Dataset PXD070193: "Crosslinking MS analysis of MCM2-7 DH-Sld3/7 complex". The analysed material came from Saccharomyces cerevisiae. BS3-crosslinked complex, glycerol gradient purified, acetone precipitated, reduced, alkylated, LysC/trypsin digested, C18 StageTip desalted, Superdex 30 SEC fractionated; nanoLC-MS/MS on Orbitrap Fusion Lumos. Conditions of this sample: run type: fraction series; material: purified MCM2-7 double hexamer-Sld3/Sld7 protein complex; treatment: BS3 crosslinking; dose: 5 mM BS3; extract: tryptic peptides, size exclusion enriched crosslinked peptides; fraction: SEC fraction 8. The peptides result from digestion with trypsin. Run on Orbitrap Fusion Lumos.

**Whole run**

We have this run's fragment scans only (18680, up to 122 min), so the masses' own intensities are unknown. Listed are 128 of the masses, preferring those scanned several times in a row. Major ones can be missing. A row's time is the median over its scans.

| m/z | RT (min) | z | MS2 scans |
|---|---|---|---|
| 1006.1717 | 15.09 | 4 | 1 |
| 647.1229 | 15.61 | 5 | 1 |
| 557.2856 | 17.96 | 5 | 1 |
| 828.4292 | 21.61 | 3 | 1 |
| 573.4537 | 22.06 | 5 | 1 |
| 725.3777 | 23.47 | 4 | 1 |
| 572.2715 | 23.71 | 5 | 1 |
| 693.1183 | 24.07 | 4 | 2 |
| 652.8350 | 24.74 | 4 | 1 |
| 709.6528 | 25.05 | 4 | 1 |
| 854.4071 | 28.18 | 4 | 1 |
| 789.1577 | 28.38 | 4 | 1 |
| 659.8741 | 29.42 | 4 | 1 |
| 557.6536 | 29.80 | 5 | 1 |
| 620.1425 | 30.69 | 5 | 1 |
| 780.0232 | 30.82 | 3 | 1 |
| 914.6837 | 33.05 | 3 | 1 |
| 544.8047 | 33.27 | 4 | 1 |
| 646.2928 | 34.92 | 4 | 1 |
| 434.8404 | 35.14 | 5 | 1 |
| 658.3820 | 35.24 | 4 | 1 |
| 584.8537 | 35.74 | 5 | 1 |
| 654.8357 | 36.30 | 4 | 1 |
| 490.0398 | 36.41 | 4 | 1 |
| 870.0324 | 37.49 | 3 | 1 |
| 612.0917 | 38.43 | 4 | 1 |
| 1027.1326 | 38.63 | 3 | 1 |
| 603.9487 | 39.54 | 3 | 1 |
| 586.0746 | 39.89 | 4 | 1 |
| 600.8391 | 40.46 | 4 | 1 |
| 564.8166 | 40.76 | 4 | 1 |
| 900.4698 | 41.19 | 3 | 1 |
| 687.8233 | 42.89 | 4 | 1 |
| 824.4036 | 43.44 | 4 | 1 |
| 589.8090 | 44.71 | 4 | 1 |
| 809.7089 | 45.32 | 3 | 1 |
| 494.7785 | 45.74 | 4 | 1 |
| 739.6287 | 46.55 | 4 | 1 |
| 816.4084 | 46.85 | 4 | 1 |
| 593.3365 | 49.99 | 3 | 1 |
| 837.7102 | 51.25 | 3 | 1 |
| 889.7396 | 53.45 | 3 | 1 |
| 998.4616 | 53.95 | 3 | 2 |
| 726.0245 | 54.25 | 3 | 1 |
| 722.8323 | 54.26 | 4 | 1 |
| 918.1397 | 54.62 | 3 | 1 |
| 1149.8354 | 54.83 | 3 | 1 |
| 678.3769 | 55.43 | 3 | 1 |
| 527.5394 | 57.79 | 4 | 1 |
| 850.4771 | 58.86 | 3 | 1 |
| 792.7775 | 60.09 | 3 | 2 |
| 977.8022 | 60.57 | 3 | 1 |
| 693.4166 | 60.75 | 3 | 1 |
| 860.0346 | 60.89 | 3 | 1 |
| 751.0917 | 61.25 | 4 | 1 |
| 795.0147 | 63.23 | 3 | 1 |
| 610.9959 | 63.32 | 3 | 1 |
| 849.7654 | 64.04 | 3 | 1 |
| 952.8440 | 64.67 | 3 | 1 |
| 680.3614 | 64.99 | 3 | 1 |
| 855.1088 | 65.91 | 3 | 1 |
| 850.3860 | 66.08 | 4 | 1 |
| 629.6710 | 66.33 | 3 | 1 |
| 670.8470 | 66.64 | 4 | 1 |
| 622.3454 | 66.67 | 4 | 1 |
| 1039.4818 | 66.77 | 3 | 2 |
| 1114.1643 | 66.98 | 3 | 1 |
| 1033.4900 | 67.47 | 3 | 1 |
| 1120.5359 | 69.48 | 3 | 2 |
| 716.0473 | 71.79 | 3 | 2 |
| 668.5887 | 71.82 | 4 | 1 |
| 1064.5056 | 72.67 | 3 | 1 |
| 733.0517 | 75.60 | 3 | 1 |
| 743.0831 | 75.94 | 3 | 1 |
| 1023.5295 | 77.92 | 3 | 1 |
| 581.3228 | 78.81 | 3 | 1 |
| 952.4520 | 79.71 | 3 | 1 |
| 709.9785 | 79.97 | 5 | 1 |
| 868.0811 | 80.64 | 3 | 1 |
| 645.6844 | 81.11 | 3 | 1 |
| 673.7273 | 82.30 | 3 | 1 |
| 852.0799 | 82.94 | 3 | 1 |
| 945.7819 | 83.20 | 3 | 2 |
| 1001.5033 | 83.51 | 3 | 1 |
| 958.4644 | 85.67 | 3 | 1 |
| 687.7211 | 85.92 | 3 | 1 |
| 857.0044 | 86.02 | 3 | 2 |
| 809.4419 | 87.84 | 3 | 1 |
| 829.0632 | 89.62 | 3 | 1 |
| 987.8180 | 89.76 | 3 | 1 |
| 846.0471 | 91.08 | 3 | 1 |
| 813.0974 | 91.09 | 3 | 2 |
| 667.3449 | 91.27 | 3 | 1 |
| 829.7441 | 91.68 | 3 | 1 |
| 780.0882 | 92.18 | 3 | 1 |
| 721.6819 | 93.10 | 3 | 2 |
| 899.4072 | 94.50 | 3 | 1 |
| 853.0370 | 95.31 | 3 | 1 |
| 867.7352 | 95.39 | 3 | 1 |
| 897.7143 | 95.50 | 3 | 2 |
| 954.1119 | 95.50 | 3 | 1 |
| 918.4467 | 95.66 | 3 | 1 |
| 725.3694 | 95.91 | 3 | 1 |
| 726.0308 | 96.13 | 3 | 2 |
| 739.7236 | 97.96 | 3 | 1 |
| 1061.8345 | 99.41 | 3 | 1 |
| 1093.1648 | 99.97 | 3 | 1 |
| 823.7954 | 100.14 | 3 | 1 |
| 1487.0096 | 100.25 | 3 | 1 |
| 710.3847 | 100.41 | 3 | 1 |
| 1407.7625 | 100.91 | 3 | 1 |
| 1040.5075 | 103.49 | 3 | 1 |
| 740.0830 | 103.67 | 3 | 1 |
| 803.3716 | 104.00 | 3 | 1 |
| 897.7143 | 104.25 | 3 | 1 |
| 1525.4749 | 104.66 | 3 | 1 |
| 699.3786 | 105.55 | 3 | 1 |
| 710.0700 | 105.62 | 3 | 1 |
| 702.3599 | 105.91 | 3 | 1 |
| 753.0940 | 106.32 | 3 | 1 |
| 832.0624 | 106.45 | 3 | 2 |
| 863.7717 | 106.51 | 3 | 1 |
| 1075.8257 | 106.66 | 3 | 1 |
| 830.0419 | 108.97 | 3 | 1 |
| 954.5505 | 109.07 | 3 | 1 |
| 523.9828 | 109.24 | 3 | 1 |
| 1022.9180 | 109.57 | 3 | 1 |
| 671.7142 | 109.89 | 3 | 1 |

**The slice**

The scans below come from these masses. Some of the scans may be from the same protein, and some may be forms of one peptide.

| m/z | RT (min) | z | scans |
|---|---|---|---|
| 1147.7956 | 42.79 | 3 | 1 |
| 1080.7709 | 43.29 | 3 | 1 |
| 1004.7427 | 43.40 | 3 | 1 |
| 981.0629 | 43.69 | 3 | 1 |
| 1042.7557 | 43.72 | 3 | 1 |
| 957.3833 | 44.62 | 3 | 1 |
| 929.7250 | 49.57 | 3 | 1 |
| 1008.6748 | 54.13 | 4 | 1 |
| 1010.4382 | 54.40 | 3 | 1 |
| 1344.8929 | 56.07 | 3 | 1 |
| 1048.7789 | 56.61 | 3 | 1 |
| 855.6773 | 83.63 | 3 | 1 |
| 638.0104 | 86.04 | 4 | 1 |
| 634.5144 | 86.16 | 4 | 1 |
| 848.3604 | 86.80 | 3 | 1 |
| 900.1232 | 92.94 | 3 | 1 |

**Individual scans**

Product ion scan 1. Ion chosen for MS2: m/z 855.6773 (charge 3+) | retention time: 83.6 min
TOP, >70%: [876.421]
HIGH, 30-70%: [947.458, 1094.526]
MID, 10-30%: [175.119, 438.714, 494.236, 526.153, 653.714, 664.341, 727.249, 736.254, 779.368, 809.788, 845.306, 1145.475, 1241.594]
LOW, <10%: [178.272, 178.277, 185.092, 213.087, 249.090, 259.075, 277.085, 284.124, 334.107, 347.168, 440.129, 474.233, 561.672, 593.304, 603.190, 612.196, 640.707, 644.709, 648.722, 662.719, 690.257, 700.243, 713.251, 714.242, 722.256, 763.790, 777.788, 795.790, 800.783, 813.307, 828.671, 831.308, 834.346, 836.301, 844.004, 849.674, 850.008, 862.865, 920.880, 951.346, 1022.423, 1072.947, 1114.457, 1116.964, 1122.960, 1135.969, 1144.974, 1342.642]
Top hit: no peptide assigned

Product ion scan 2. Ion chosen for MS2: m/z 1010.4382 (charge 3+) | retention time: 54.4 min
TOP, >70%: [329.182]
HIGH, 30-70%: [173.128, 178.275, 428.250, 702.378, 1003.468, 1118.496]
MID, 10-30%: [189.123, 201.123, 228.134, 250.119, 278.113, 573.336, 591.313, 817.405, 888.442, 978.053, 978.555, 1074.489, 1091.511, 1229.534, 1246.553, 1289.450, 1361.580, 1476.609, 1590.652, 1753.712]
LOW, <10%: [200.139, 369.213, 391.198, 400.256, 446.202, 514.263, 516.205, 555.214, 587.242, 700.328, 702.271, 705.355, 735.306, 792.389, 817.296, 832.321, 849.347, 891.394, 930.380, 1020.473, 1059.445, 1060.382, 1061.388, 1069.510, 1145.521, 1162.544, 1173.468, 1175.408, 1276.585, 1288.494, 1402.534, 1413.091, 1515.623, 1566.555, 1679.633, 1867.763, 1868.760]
Top hit: SIQVYNSNNAANYNDDQDDADERDLLG (prob. 0.99)
Peak assignments: y2 at 189.123, y5 at 573.336, y6 at 702.378, y7 at 817.405, y8 at 888.442, y9 at 1003.468, y10 at 1118.496, y11 at 1246.553, y12 at 1361.580, y13 at 1476.609, y14 at 1590.652, y15 at 1753.712, y16 at 1867.763, b2 at 201.123, b3 at 329.182, b4 at 428.250, b5 at 591.313, b6 at 705.355, b7 at 792.389, b9 at 1020.473, b10 at 1091.511, b11 at 1162.544, b12 at 1276.585, y11-17 at 1229.534, b10-17 at 1074.489, b11-17 at 1145.521, a2 at 173.128, a4 at 400.256, int(QV-28) at 200.139, int(QV) at 228.134, int(YN-28) at 250.119, int(YN) at 278.113, int(QVY) at 391.198, int(ERDL) at 514.263, int(DERD) at 516.205, y16 13C at 1868.760

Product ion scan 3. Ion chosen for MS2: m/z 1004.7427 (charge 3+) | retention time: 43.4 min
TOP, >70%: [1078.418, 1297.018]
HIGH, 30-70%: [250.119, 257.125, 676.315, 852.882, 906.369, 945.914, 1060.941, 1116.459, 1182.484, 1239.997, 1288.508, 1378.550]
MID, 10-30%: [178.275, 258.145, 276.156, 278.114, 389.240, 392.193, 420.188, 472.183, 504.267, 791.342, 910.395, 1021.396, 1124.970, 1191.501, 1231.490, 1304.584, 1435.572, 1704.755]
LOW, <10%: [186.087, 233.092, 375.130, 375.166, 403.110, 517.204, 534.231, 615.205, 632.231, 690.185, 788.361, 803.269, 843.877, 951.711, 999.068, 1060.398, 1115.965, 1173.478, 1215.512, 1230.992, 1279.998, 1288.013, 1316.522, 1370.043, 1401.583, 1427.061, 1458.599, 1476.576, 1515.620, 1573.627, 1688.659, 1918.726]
Top hit: AANYNDDQDDADERDLLGDDDGDDLEK (prob. 0.99)
Peak assignments: y2 at 276.156, y3 at 389.240, y4 at 504.267, y6 at 676.315, y7 at 791.342, y8 at 906.369, y9 at 1021.396, y10 at 1078.418, y11 at 1191.501, y12 at 1304.584, y14^2 at 788.361, y15 at 1704.755, y15^2 at 852.882, y16^2 at 910.395, y17^2 at 945.914, y19^2 at 1060.941, y20^2 at 1124.970, y21^2 at 1182.484, y22^2 at 1239.997, y23^2 at 1297.018, y24^2 at 1378.550, y25^2 at 1435.572, b3 at 257.125, b4 at 420.188, b5 at 534.231, y2-18 at 258.145, y10-18 at 1060.398, y15-18^2 at 843.877, y20-18^2 at 1115.965, y20-17^2 at 1116.459, y22-18^2 at 1230.992, y22-17^2 at 1231.490, y23-18^2 at 1288.013, y23-17^2 at 1288.508, y24-17^2 at 1370.043, y25-17^2 at 1427.061, b5-17 at 517.204, b6-17 at 632.231, a4 at 392.193, p-17^3 at 999.068, int(AN) at 186.087, int(NY-28) at 250.119, int(NY) at 278.114, int(GDDD) at 403.110

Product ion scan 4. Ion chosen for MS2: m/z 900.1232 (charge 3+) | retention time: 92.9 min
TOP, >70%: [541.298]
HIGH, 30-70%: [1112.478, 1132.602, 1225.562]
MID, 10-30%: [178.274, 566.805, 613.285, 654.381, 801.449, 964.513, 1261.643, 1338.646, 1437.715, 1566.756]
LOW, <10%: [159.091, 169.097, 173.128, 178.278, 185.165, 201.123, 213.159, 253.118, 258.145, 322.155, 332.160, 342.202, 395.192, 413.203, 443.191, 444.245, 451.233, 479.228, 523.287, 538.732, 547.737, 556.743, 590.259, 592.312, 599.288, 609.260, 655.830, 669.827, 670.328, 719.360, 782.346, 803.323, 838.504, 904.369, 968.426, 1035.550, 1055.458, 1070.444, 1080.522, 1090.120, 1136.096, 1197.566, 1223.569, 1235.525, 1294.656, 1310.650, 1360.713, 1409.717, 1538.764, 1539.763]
Top hit: EFDRSFWSGILVEPAYFIPPAEK (prob. 0.99)
Peak assignments: y4 at 444.245, y5 at 541.298, y6 at 654.381, y7 at 801.449, y8 at 964.513, y9 at 1035.550, y10 at 1132.602, y10^2 at 566.805, y11 at 1261.643, y12 at 1360.713, b6 at 782.346, b7 at 968.426, b8 at 1055.458, b9 at 1112.478, b9^2 at 556.743, b10 at 1225.562, b10^2 at 613.285, b11 at 1338.646, b11^2 at 669.827, b12 at 1437.715, b12^2 at 719.360, b13 at 1566.756, y2-18 at 258.145, y5-18 at 523.287, b9-18^2 at 547.737, a10 at 1197.566, a11 at 1310.650, a12 at 1409.717, a13 at 1538.764, int(PA) at 169.097, int(LV-28) at 185.165, int(LV) at 213.159, int(PAY) at 332.160, int(LVE) at 342.202, int(PPAE) at 395.192, int(PAYF) at 479.228, int(PAYFI) at 592.312, W immonium at 159.091, b11^2 13C at 670.328, a13 13C at 1539.763

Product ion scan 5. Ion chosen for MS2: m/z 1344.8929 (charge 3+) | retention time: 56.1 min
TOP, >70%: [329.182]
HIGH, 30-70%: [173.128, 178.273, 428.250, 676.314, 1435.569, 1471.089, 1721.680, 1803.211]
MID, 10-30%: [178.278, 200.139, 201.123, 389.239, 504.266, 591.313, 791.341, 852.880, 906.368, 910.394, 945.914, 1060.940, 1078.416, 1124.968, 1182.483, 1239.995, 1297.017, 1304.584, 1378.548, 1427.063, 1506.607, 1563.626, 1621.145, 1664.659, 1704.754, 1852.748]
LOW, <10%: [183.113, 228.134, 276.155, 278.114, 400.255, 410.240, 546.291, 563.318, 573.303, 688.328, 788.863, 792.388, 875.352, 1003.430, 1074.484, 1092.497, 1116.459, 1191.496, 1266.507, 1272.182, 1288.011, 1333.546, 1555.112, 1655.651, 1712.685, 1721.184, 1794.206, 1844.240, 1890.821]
Compared with scan 2, the neutral mass is about 1003.36 Da heavier. The peaks in common include that scan's b2, b3, b4, b5 and b7.
Top hit: SIQVYNSN(deam)NAANYNDDQDDADERDLLGDDDGDDLEK (prob. 0.90); else SIQVYNSNN(deam)AANYNDDQDDADERDLLGDDDGDDLEK (prob. 0.10)
Peak assignments for the leading candidate: y2 at 276.155, y3 at 389.239, y4 at 504.266, y6 at 676.314, y7 at 791.341, y8 at 906.368, y10 at 1078.416, y11 at 1191.496, y12 at 1304.584, y15 at 1704.754, y15^2 at 852.880, y16^2 at 910.394, y17 at 1890.821, y17^2 at 945.914, y18^2 at 1003.430, y19^2 at 1060.940, y20^2 at 1124.968, y21^2 at 1182.483, y22^2 at 1239.995, y23^2 at 1297.017, y24^2 at 1378.548, y25^2 at 1435.569, y26^2 at 1471.089, y27^2 at 1506.607, y28^2 at 1563.626, y29^2 at 1621.145, y30^2 at 1664.659, y31^2 at 1721.680, y32^2 at 1803.211, y33^2 at 1852.748, b2 at 201.123, b3 at 329.182, b4 at 428.250, b5 at 591.313, b7 at 792.388, b10 at 1092.497, y20-17^2 at 1116.459, y23-18^2 at 1288.011, y25-17^2 at 1427.063, y28-17^2 at 1555.112, y30-18^2 at 1655.651, y31-18^2 at 1712.685, y32-18^2 at 1794.206, y33-17^2 at 1844.240, b2-18 at 183.113, b4-18 at 410.240, b5-18 at 573.303, b6-17 at 688.328, b10-18 at 1074.484, a2 at 173.128, a4 at 400.255, a5 at 563.318, int(QV-28) at 200.139, int(QV) at 228.134, int(YN) at 278.114

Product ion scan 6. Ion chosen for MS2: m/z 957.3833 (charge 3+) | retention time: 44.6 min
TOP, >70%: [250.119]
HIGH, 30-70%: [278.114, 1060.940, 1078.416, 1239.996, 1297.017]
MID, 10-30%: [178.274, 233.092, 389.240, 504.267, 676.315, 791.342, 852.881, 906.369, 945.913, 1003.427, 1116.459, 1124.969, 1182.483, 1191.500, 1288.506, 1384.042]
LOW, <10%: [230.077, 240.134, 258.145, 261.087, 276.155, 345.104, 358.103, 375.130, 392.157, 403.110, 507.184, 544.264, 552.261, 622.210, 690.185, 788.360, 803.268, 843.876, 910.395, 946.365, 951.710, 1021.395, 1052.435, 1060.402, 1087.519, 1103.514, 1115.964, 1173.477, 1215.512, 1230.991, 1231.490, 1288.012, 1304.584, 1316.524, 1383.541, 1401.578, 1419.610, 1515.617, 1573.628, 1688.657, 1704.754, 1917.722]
Compared with scan 3, this peptide measures about 142.08 Da lighter. Shared peaks include scan 3's y15^2, y16^2, y17^2, y19^2, y20^2, y21^2, y22^2 and y23^2. Moved by the same mass: scan 3's b4 to 278.114 (b2 here), b5 to 392.157 (b3 here).
Top hit: NYNDDQDDADERDLLGDDDGDDLEK (prob. 0.99)
Peak assignments: y2 at 276.155, y3 at 389.240, y4 at 504.267, y6 at 676.315, y7 at 791.342, y8 at 906.369, y9 at 1021.395, y10 at 1078.416, y11 at 1191.500, y12 at 1304.584, y13 at 1419.610, y14^2 at 788.360, y15 at 1704.754, y15^2 at 852.881, y16^2 at 910.395, y17^2 at 945.913, y18^2 at 1003.427, y19^2 at 1060.940, y20^2 at 1124.969, y21^2 at 1182.483, y22^2 at 1239.996, y23^2 at 1297.017, b2 at 278.114, b3 at 392.157, b4 at 507.184, b5 at 622.210, y2-18 at 258.145, y10-18 at 1060.402, y15-18^2 at 843.876, y19-17^2 at 1052.435, y20-18^2 at 1115.964, y20-17^2 at 1116.459, y22-18^2 at 1230.991, y22-17^2 at 1231.490, y23-18^2 at 1288.012, y23-17^2 at 1288.506, b2-17 at 261.087, b3-17 at 375.130, a2 at 250.119, p-17^3 at 951.710, int(ND) at 230.077, int(NDD) at 345.104, int(GDDD) at 403.110

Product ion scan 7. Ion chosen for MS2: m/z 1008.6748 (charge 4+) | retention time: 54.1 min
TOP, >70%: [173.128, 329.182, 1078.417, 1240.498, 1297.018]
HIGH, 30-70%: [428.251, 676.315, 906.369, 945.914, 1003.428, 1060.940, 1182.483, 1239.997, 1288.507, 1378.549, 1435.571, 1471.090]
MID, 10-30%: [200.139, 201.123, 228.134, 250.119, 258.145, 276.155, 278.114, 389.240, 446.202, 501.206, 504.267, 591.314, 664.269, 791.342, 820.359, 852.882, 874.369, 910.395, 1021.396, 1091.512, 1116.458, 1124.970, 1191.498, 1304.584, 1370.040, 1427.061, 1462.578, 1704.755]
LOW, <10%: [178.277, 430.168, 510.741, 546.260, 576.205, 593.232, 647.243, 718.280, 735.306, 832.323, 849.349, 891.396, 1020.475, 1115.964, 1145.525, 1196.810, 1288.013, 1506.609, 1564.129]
Against scan 5, the neutral mass is about 0.99 Da lighter. Shared peaks include scan 5's y20^2, y21^2, y22^2, y23^2, y24^2, y25^2, y26^2 and y27^2. Moved by the same mass: that scan's b10 to 1091.512.
Top hit: SIQVYNSNNAANYNDDQDDADERDLLGDDDGDDLEK (prob. 0.99)
Peak assignments: y2 at 276.155, y3 at 389.240, y4 at 504.267, y6 at 676.315, y7 at 791.342, y8 at 906.369, y9 at 1021.396, y10 at 1078.417, y11 at 1191.498, y12 at 1304.584, y15 at 1704.755, y15^2 at 852.882, y16^2 at 910.395, y17^2 at 945.914, y18^2 at 1003.428, y19^2 at 1060.940, y20^2 at 1124.970, y21^2 at 1182.483, y22^2 at 1239.997, y23^2 at 1297.018, y24^2 at 1378.549, y25^2 at 1435.571, y26^2 at 1471.090, y27^2 at 1506.609, b2 at 201.123, b3 at 329.182, b4 at 428.251, b5 at 591.314, b9 at 1020.475, b10 at 1091.512, y2-18 at 258.145, y20-18^2 at 1115.964, y20-17^2 at 1116.458, y23-18^2 at 1288.013, y23-17^2 at 1288.507, y24-17^2 at 1370.040, y25-17^2 at 1427.061, y26-17^2 at 1462.578, b11-17 at 1145.525, a2 at 173.128, int(QV-28) at 200.139, int(QV) at 228.134, int(YN-28) at 250.119, int(YN) at 278.114, int(NSNN) at 430.168, y22^2 13C at 1240.498

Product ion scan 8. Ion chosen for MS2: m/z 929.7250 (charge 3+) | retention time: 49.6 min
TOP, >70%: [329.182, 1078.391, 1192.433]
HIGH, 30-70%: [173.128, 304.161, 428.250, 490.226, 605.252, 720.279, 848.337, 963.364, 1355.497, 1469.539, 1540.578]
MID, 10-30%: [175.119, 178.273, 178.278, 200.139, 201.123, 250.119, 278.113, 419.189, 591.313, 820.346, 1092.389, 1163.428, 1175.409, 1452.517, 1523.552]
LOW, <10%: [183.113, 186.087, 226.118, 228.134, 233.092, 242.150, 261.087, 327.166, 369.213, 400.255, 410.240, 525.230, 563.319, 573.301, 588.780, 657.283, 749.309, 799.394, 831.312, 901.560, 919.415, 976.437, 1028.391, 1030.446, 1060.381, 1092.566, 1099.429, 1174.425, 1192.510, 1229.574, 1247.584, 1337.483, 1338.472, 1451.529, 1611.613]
Top hit: RSIQVYNSNNAANYNDDQDDADER (prob. 0.90)
Peak assignments: y1 at 175.119, y2 at 304.161, y3 at 419.189, y4 at 490.226, y5 at 605.252, y6 at 720.279, y7 at 848.337, y8 at 963.364, y9 at 1078.391, y10 at 1192.433, y11 at 1355.497, y12 at 1469.539, y13 at 1540.578, y14 at 1611.613, y7-17 at 831.312, y9-18 at 1060.381, y10-18 at 1174.425, y10-17 at 1175.409, y11-18 at 1337.483, y11-17 at 1338.472, y12-18 at 1451.529, y12-17 at 1452.517, y13-17 at 1523.552, int(SI-28) at 173.128, int(SI-18) at 183.113, int(NA) at 186.087, int(QV-28) at 200.139, int(SI) at 201.123, int(QV) at 228.134, int(IQ) at 242.150, int(YN-28) at 250.119, int(YN) at 278.113, int(SIQ) at 329.182, int(SIQV) at 428.250

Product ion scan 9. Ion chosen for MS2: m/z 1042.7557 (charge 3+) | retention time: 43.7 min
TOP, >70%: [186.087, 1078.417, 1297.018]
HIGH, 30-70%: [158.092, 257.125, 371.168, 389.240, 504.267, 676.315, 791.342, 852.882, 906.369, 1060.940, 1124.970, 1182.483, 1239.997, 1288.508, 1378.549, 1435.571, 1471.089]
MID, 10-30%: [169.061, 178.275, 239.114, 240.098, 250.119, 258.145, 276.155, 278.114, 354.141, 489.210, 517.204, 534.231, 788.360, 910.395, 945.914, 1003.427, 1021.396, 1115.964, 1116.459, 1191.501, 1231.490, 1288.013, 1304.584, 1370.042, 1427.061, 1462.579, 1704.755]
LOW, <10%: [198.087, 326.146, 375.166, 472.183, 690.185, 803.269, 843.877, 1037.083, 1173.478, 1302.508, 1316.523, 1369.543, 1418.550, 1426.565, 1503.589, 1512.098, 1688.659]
Compared with scan 3, the neutral mass is about 114.04 Da heavier. Shared peaks include that scan's y17^2, y19^2, y20^2, y21^2, y22^2, y23^2, y24^2 and y25^2. Shifted by that mass: scan 3's b3 to 371.168 (b4 here), b4 to 534.231 (b5 here).
Top hit: NAANYNDDQDDADERDLLGDDDGDDLEK (prob. 0.99)
Peak assignments: y2 at 276.155, y3 at 389.240, y4 at 504.267, y6 at 676.315, y7 at 791.342, y8 at 906.369, y9 at 1021.396, y10 at 1078.417, y11 at 1191.501, y12 at 1304.584, y14^2 at 788.360, y15 at 1704.755, y15^2 at 852.882, y16^2 at 910.395, y17^2 at 945.914, y18^2 at 1003.427, y19^2 at 1060.940, y20^2 at 1124.970, y21^2 at 1182.483, y22^2 at 1239.997, y23^2 at 1297.018, y24^2 at 1378.549, y25^2 at 1435.571, y26^2 at 1471.089, b2 at 186.087, b3 at 257.125, b4 at 371.168, b5 at 534.231, y2-18 at 258.145, y15-18^2 at 843.877, y20-18^2 at 1115.964, y20-17^2 at 1116.459, y22-17^2 at 1231.490, y23-18^2 at 1288.013, y23-17^2 at 1288.508, y24-18^2 at 1369.543, y24-17^2 at 1370.042, y25-18^2 at 1426.565, y25-17^2 at 1427.061, y26-17^2 at 1462.579, b2-17 at 169.061, b3-18 at 239.114, b3-17 at 240.098, b4-17 at 354.141, b5-17 at 517.204, a2 at 158.092, p-17^3 at 1037.083, int(NY-28) at 250.119, int(NY) at 278.114

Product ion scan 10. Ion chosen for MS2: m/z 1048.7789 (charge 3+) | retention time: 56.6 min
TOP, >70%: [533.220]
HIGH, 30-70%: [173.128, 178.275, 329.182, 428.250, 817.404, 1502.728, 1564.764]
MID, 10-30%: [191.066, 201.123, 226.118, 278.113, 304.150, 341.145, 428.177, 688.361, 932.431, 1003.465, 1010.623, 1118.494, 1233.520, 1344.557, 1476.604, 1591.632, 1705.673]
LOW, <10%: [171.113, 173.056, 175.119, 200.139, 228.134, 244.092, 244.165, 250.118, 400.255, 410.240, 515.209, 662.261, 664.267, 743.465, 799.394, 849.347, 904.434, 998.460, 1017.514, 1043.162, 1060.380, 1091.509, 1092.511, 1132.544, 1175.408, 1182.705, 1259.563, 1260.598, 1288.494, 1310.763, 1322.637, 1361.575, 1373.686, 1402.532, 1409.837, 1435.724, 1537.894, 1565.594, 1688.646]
Against scan 2, this peptide measures about 115.02 Da heavier. The peaks in common include that scan's b2, b3, b4 and b10. Shifted by that mass: scan 2's y2 to 304.150 (y3 here), y5 to 688.361 (y6 here), y6 to 817.404 (y7 here), y7 to 932.431 (y8 here), y8 to 1003.465 (y9 here).
Top hit: SIQVYNSNNAANYNDDQDDADERDLLGD (prob. 0.99)
Peak assignments: y2 at 191.066, y3 at 304.150, y6 at 688.361, y7 at 817.404, y8 at 932.431, y9 at 1003.465, y10 at 1118.494, y11 at 1233.520, y12 at 1361.575, y13 at 1476.604, y14 at 1591.632, y15 at 1705.673, b2 at 201.123, b3 at 329.182, b4 at 428.250, b10 at 1091.509, y2-18 at 173.056, y7-18 at 799.394, y12-17 at 1344.557, y15-17 at 1688.646, b4-18 at 410.240, b12-17 at 1259.563, a2 at 173.128, a4 at 400.255, int(LG) at 171.113, int(QV-28) at 200.139, int(QV) at 228.134, int(DQ) at 244.092, int(YN-28) at 250.118, int(YN) at 278.113, b10 13C at 1092.511

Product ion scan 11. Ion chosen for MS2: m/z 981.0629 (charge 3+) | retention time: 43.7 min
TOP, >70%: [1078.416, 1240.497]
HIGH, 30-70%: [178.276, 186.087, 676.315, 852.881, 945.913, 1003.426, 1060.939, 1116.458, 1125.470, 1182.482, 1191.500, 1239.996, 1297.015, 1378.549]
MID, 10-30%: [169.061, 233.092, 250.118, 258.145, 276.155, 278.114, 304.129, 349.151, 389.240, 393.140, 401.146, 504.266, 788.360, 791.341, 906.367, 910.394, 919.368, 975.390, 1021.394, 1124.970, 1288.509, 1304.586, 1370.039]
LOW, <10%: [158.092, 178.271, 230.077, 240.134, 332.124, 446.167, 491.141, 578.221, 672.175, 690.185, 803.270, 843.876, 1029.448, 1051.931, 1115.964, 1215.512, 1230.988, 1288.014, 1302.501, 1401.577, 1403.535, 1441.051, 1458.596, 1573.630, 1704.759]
Relative to scan 6, the neutral mass is about 71.04 Da heavier. The peaks in common include scan 6's y16^2, y17^2, y18^2, y19^2, y20^2, y21^2, y22^2 and y23^2. Shifted by that mass: that scan's b2 to 349.151 (b3 here), b4 to 578.221 (b5 here).
Top hit: ANYNDDQDDADERDLLGDDDGDDLEK (prob. 0.99)
Peak assignments: y2 at 276.155, y3 at 389.240, y4 at 504.266, y6 at 676.315, y7 at 791.341, y8 at 906.367, y9 at 1021.394, y10 at 1078.416, y11 at 1191.500, y12 at 1304.586, y14^2 at 788.360, y15 at 1704.759, y15^2 at 852.881, y16^2 at 910.394, y17^2 at 945.913, y18^2 at 1003.426, y19^2 at 1060.939, y20^2 at 1124.970, y21^2 at 1182.482, y22^2 at 1239.996, y23^2 at 1297.015, y24^2 at 1378.549, y24^3 at 919.368, b2 at 186.087, b3 at 349.151, b5 at 578.221, y2-18 at 258.145, y15-18^2 at 843.876, y19-18^2 at 1051.931, y20-18^2 at 1115.964, y20-17^2 at 1116.458, y22-18^2 at 1230.988, y23-18^2 at 1288.014, y23-17^2 at 1288.509, y24-17^2 at 1370.039, b2-17 at 169.061, b3-17 at 332.124, b4-17 at 446.167, a2 at 158.092, p-17^3 at 975.390, int(ND) at 230.077, int(NY-28) at 250.118, int(NY) at 278.114, int(YND) at 393.140, y20^2 13C at 1125.470, y22^2 13C at 1240.497

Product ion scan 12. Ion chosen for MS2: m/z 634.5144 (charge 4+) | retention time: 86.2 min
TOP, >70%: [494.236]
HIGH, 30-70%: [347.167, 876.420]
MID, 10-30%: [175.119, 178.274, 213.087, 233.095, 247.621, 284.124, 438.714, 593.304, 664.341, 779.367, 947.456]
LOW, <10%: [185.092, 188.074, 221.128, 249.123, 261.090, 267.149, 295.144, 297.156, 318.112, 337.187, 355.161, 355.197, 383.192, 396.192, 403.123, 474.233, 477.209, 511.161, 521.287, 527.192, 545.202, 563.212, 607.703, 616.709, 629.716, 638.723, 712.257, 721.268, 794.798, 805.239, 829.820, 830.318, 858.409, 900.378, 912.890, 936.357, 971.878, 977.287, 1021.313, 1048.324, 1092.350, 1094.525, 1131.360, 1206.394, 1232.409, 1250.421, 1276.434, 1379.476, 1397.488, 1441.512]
Top hit: MEGSTGFDGDATTFFAPDAVFGDR + an aluminium ion in place of three protons (+23.958 Da) (site open) (prob. 0.90)
Peak assignments: y1 at 175.119, y3 at 347.167, y4 at 494.236, y4^2 at 247.621, y5 at 593.304, y5^2 at 297.156, y6 at 664.341, y7 at 779.367, y8 at 876.420, y8^2 at 438.714, y9 at 947.456, y9^2 at 474.233, y10 at 1094.525, b2 at 261.090, b3 at 318.112, b6 at 563.212, b10 at 1021.313, b11 at 1092.350, b14 at 1441.512, y4-17 at 477.209, y8-18 at 858.409, b6-18 at 545.202, b13-18 at 1276.434, a2 at 233.095, int(PD-28) at 185.092, int(PD) at 213.087, int(TF-28) at 221.128, int(TF) at 249.123, int(FF-28) at 267.149, int(APD) at 284.124, int(FF) at 295.144, int(APDA) at 355.161, int(PDAV) at 383.192, int(TFF) at 396.192

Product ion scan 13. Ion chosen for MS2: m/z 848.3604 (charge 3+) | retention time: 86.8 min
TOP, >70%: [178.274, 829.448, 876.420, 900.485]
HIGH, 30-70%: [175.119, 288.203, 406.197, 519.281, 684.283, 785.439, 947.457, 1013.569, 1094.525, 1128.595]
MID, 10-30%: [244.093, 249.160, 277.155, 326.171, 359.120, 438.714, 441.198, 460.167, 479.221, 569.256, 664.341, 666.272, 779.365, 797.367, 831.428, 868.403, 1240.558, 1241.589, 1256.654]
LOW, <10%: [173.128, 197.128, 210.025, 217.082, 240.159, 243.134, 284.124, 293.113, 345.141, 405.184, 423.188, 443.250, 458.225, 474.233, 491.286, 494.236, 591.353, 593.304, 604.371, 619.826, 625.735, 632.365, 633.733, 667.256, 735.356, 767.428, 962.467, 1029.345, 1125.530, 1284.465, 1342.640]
Top hit: M(diox)EGSTGFDGDATTFFAPDAVFGDR (prob. 0.30)
Peak assignments: y1 at 175.119, y4 at 494.236, y5 at 593.304, y6 at 664.341, y7 at 779.365, y8 at 876.420, y8^2 at 438.714, y9 at 947.457, y9^2 at 474.233, y10 at 1094.525, y11 at 1241.589, y12 at 1342.640, b10 at 1029.345, b13-18 at 1284.465, int(GDA) at 244.093, int(APD) at 284.124, int(GDAT) at 345.141, int(DGDA) at 359.120

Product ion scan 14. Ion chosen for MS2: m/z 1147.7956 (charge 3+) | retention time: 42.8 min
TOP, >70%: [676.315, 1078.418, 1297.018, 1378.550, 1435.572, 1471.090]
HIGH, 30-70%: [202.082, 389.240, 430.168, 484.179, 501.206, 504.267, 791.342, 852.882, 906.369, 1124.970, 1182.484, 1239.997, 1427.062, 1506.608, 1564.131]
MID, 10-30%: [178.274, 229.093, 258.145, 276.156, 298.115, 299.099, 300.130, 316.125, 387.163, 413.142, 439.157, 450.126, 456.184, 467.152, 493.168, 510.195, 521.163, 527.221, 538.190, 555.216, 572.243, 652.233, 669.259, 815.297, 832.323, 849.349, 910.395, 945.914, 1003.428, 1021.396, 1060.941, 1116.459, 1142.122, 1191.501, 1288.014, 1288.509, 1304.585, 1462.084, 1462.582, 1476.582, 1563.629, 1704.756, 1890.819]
Relative to scan 9, this peptide measures about 315.12 Da heavier. Shared peaks include scan 9's y18^2, y19^2, y20^2, y22^2, y23^2, y24^2, y25^2 and y26^2. Moved by the same mass: scan 9's b2 to 501.206 (b5 here), b3 to 572.243 (b6 here), b5 to 849.349 (b8 here).
Top hit: NSNNAANYNDDQDDADERDLLGDDDGDDLEK (prob. 0.99)
Peak assignments: y2 at 276.156, y3 at 389.240, y4 at 504.267, y6 at 676.315, y7 at 791.342, y8 at 906.369, y9 at 1021.396, y11 at 1191.501, y12 at 1304.585, y15 at 1704.756, y15^2 at 852.882, y16^2 at 910.395, y17 at 1890.819, y17^2 at 945.914, y18^2 at 1003.428, y19^2 at 1060.941, y20^2 at 1124.970, y22^2 at 1239.997, y23^2 at 1297.018, y24^2 at 1378.550, y25^2 at 1435.572, y26^2 at 1471.090, y27^2 at 1506.608, y28^2 at 1563.629, b2 at 202.082, b3 at 316.125, b4 at 430.168, b5 at 501.206, b6 at 572.243, b8 at 849.349, b10 at 1078.418, b21^2 at 1182.484, y2-18 at 258.145, y20-17^2 at 1116.459, y23-18^2 at 1288.014, y23-17^2 at 1288.509, y25-17^2 at 1427.062, y26-18^2 at 1462.084, y26-17^2 at 1462.582, b3-18 at 298.115, b3-17 at 299.099, b4-17 at 413.142, b5-17 at 484.179, b6-17 at 555.216, b7-17 at 669.259, b8-17 at 832.323, p-17^3 at 1142.122, int(NN) at 229.093, int(NNA) at 300.130, int(SNNA) at 387.163, y28^2 13C at 1564.131

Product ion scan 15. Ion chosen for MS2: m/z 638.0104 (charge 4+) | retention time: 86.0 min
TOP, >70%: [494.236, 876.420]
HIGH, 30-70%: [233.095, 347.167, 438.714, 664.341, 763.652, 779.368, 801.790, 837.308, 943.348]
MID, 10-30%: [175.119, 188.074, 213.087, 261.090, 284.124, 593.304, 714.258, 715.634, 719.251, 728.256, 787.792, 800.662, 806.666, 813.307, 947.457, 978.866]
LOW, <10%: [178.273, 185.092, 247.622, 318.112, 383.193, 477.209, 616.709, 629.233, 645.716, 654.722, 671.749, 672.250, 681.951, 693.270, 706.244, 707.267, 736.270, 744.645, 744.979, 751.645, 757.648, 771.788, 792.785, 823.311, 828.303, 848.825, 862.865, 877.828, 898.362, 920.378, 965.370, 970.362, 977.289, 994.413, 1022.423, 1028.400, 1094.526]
Against scan 12, this peptide measures about 13.98 Da heavier. Recurring here: that scan's y4^2, y5, y6, y7, y8, y8^2, y9 and y10.
Top hit: MEGSTGFDGDATTFFAPDAVFGDR + a calcium ion in place of two protons (+37.947 Da) (site open) (prob. 0.90)
Peak assignments: y1 at 175.119, y3 at 347.167, y4 at 494.236, y4^2 at 247.622, y5 at 593.304, y6 at 664.341, y7 at 779.368, y8 at 876.420, y8^2 at 438.714, y9 at 947.457, y10 at 1094.526, y16^2 at 862.865, y17^2 at 920.378, y19^2 at 1022.423, b2 at 261.090, b3 at 318.112, y4-17 at 477.209, a2 at 233.095, int(PD-28) at 185.092, int(PD) at 213.087, int(APD) at 284.124, int(PDAV) at 383.193

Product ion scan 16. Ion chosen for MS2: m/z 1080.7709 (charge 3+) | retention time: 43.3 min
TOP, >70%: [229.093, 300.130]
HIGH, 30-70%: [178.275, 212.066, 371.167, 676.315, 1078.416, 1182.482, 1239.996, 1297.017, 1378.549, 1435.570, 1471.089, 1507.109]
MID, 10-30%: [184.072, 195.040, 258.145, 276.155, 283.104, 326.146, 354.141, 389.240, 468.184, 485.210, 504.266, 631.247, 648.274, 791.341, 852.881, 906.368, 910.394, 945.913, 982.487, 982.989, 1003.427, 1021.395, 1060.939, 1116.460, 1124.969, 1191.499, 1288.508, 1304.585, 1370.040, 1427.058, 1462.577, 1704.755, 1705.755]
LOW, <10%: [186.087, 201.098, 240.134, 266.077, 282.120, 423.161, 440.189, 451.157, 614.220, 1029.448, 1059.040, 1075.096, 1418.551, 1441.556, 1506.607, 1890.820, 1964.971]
Compared with scan 9, this peptide measures about 114.05 Da heavier. Shared peaks include that scan's y19^2, y20^2, y21^2, y22^2, y23^2, y24^2, y25^2 and y26^2. Moved by the same mass: that scan's b2 to 300.130 (b3 here), b3 to 371.167 (b4 here), b4 to 485.210 (b5 here), b5 to 648.274 (b6 here).
Top hit: NNAANYNDDQDDADERDLLGDDDGDDLEK (prob. 0.99)
Peak assignments: y2 at 276.155, y3 at 389.240, y4 at 504.266, y6 at 676.315, y7 at 791.341, y8 at 906.368, y9 at 1021.395, y10 at 1078.416, y11 at 1191.499, y12 at 1304.585, y15 at 1704.755, y15^2 at 852.881, y16^2 at 910.394, y17 at 1890.820, y17^2 at 945.913, y18^2 at 1003.427, y19^2 at 1060.939, y20^2 at 1124.969, y21^2 at 1182.482, y22^2 at 1239.996, y23^2 at 1297.017, y24^2 at 1378.549, y25^2 at 1435.570, y26^2 at 1471.089, y27^2 at 1506.607, b2 at 229.093, b3 at 300.130, b4 at 371.167, b5 at 485.210, b6 at 648.274, y2-18 at 258.145, y20-17^2 at 1116.460, y23-17^2 at 1288.508, y24-17^2 at 1370.040, y25-17^2 at 1427.058, y26-17^2 at 1462.577, b2-17 at 212.066, b3-18 at 282.120, b3-17 at 283.104, b4-17 at 354.141, b5-17 at 468.184, b6-17 at 631.247, a2 at 201.098, p-17^3 at 1075.096, int(NA) at 186.087, y15 13C at 1705.755

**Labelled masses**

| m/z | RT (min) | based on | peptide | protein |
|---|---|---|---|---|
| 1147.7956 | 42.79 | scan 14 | NSNNAANYNDDQDDADERDLLGDDDGDDLEK | MCM3 |
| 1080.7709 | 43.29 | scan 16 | NNAANYNDDQDDADERDLLGDDDGDDLEK | MCM3 |
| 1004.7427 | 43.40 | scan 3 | AANYNDDQDDADERDLLGDDDGDDLEK | MCM3 |
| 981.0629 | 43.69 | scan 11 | ANYNDDQDDADERDLLGDDDGDDLEK | MCM3 |
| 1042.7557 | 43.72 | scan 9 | NAANYNDDQDDADERDLLGDDDGDDLEK | MCM3 |
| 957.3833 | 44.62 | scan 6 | NYNDDQDDADERDLLGDDDGDDLEK | MCM3 |
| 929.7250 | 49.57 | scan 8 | RSIQVYNSNNAANYNDDQDDADER | MCM3 |
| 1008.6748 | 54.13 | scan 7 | SIQVYNSNNAANYNDDQDDADERDLLGDDDGDDLEK | MCM3 |
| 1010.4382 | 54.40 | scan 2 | SIQVYNSNNAANYNDDQDDADERDLLG | MCM3 |
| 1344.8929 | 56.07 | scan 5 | SIQVYNSN(deam)NAANYNDDQDDADERDLLGDDDGDDLEK (site uncertain) | MCM3 |
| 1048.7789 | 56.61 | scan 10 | SIQVYNSNNAANYNDDQDDADERDLLGD | MCM3 |
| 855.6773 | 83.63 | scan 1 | no label | - |
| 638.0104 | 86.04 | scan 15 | MEGSTGFDGDATTFFAPDAVFGDR and a calcium ion in place of two protons (+37.947 Da), position not fixed by the fragments | MCM3 |
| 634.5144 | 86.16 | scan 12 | MEGSTGFDGDATTFFAPDAVFGDR plus an aluminium ion in place of three protons (+23.958 Da), site not determined | MCM3 |
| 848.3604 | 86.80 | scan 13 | M(diox)EGSTGFDGDATTFFAPDAVFGDR (only a guess) | MCM3, if the peptide is right |
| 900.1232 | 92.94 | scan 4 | EFDRSFWSGILVEPAYFIPPAEK | MCM3 |

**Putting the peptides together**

- Scans 2, 3, 4, 5, 6, 7, 8, 9, 10, 11, 12, 14, 15 and 16: 12 peptides of DNA replication licensing factor MCM3 (MCM3, P24279). These scans cover residues 1-24, 43-79 and 105-127 of its 971 residues. Scan 13 may belong here too.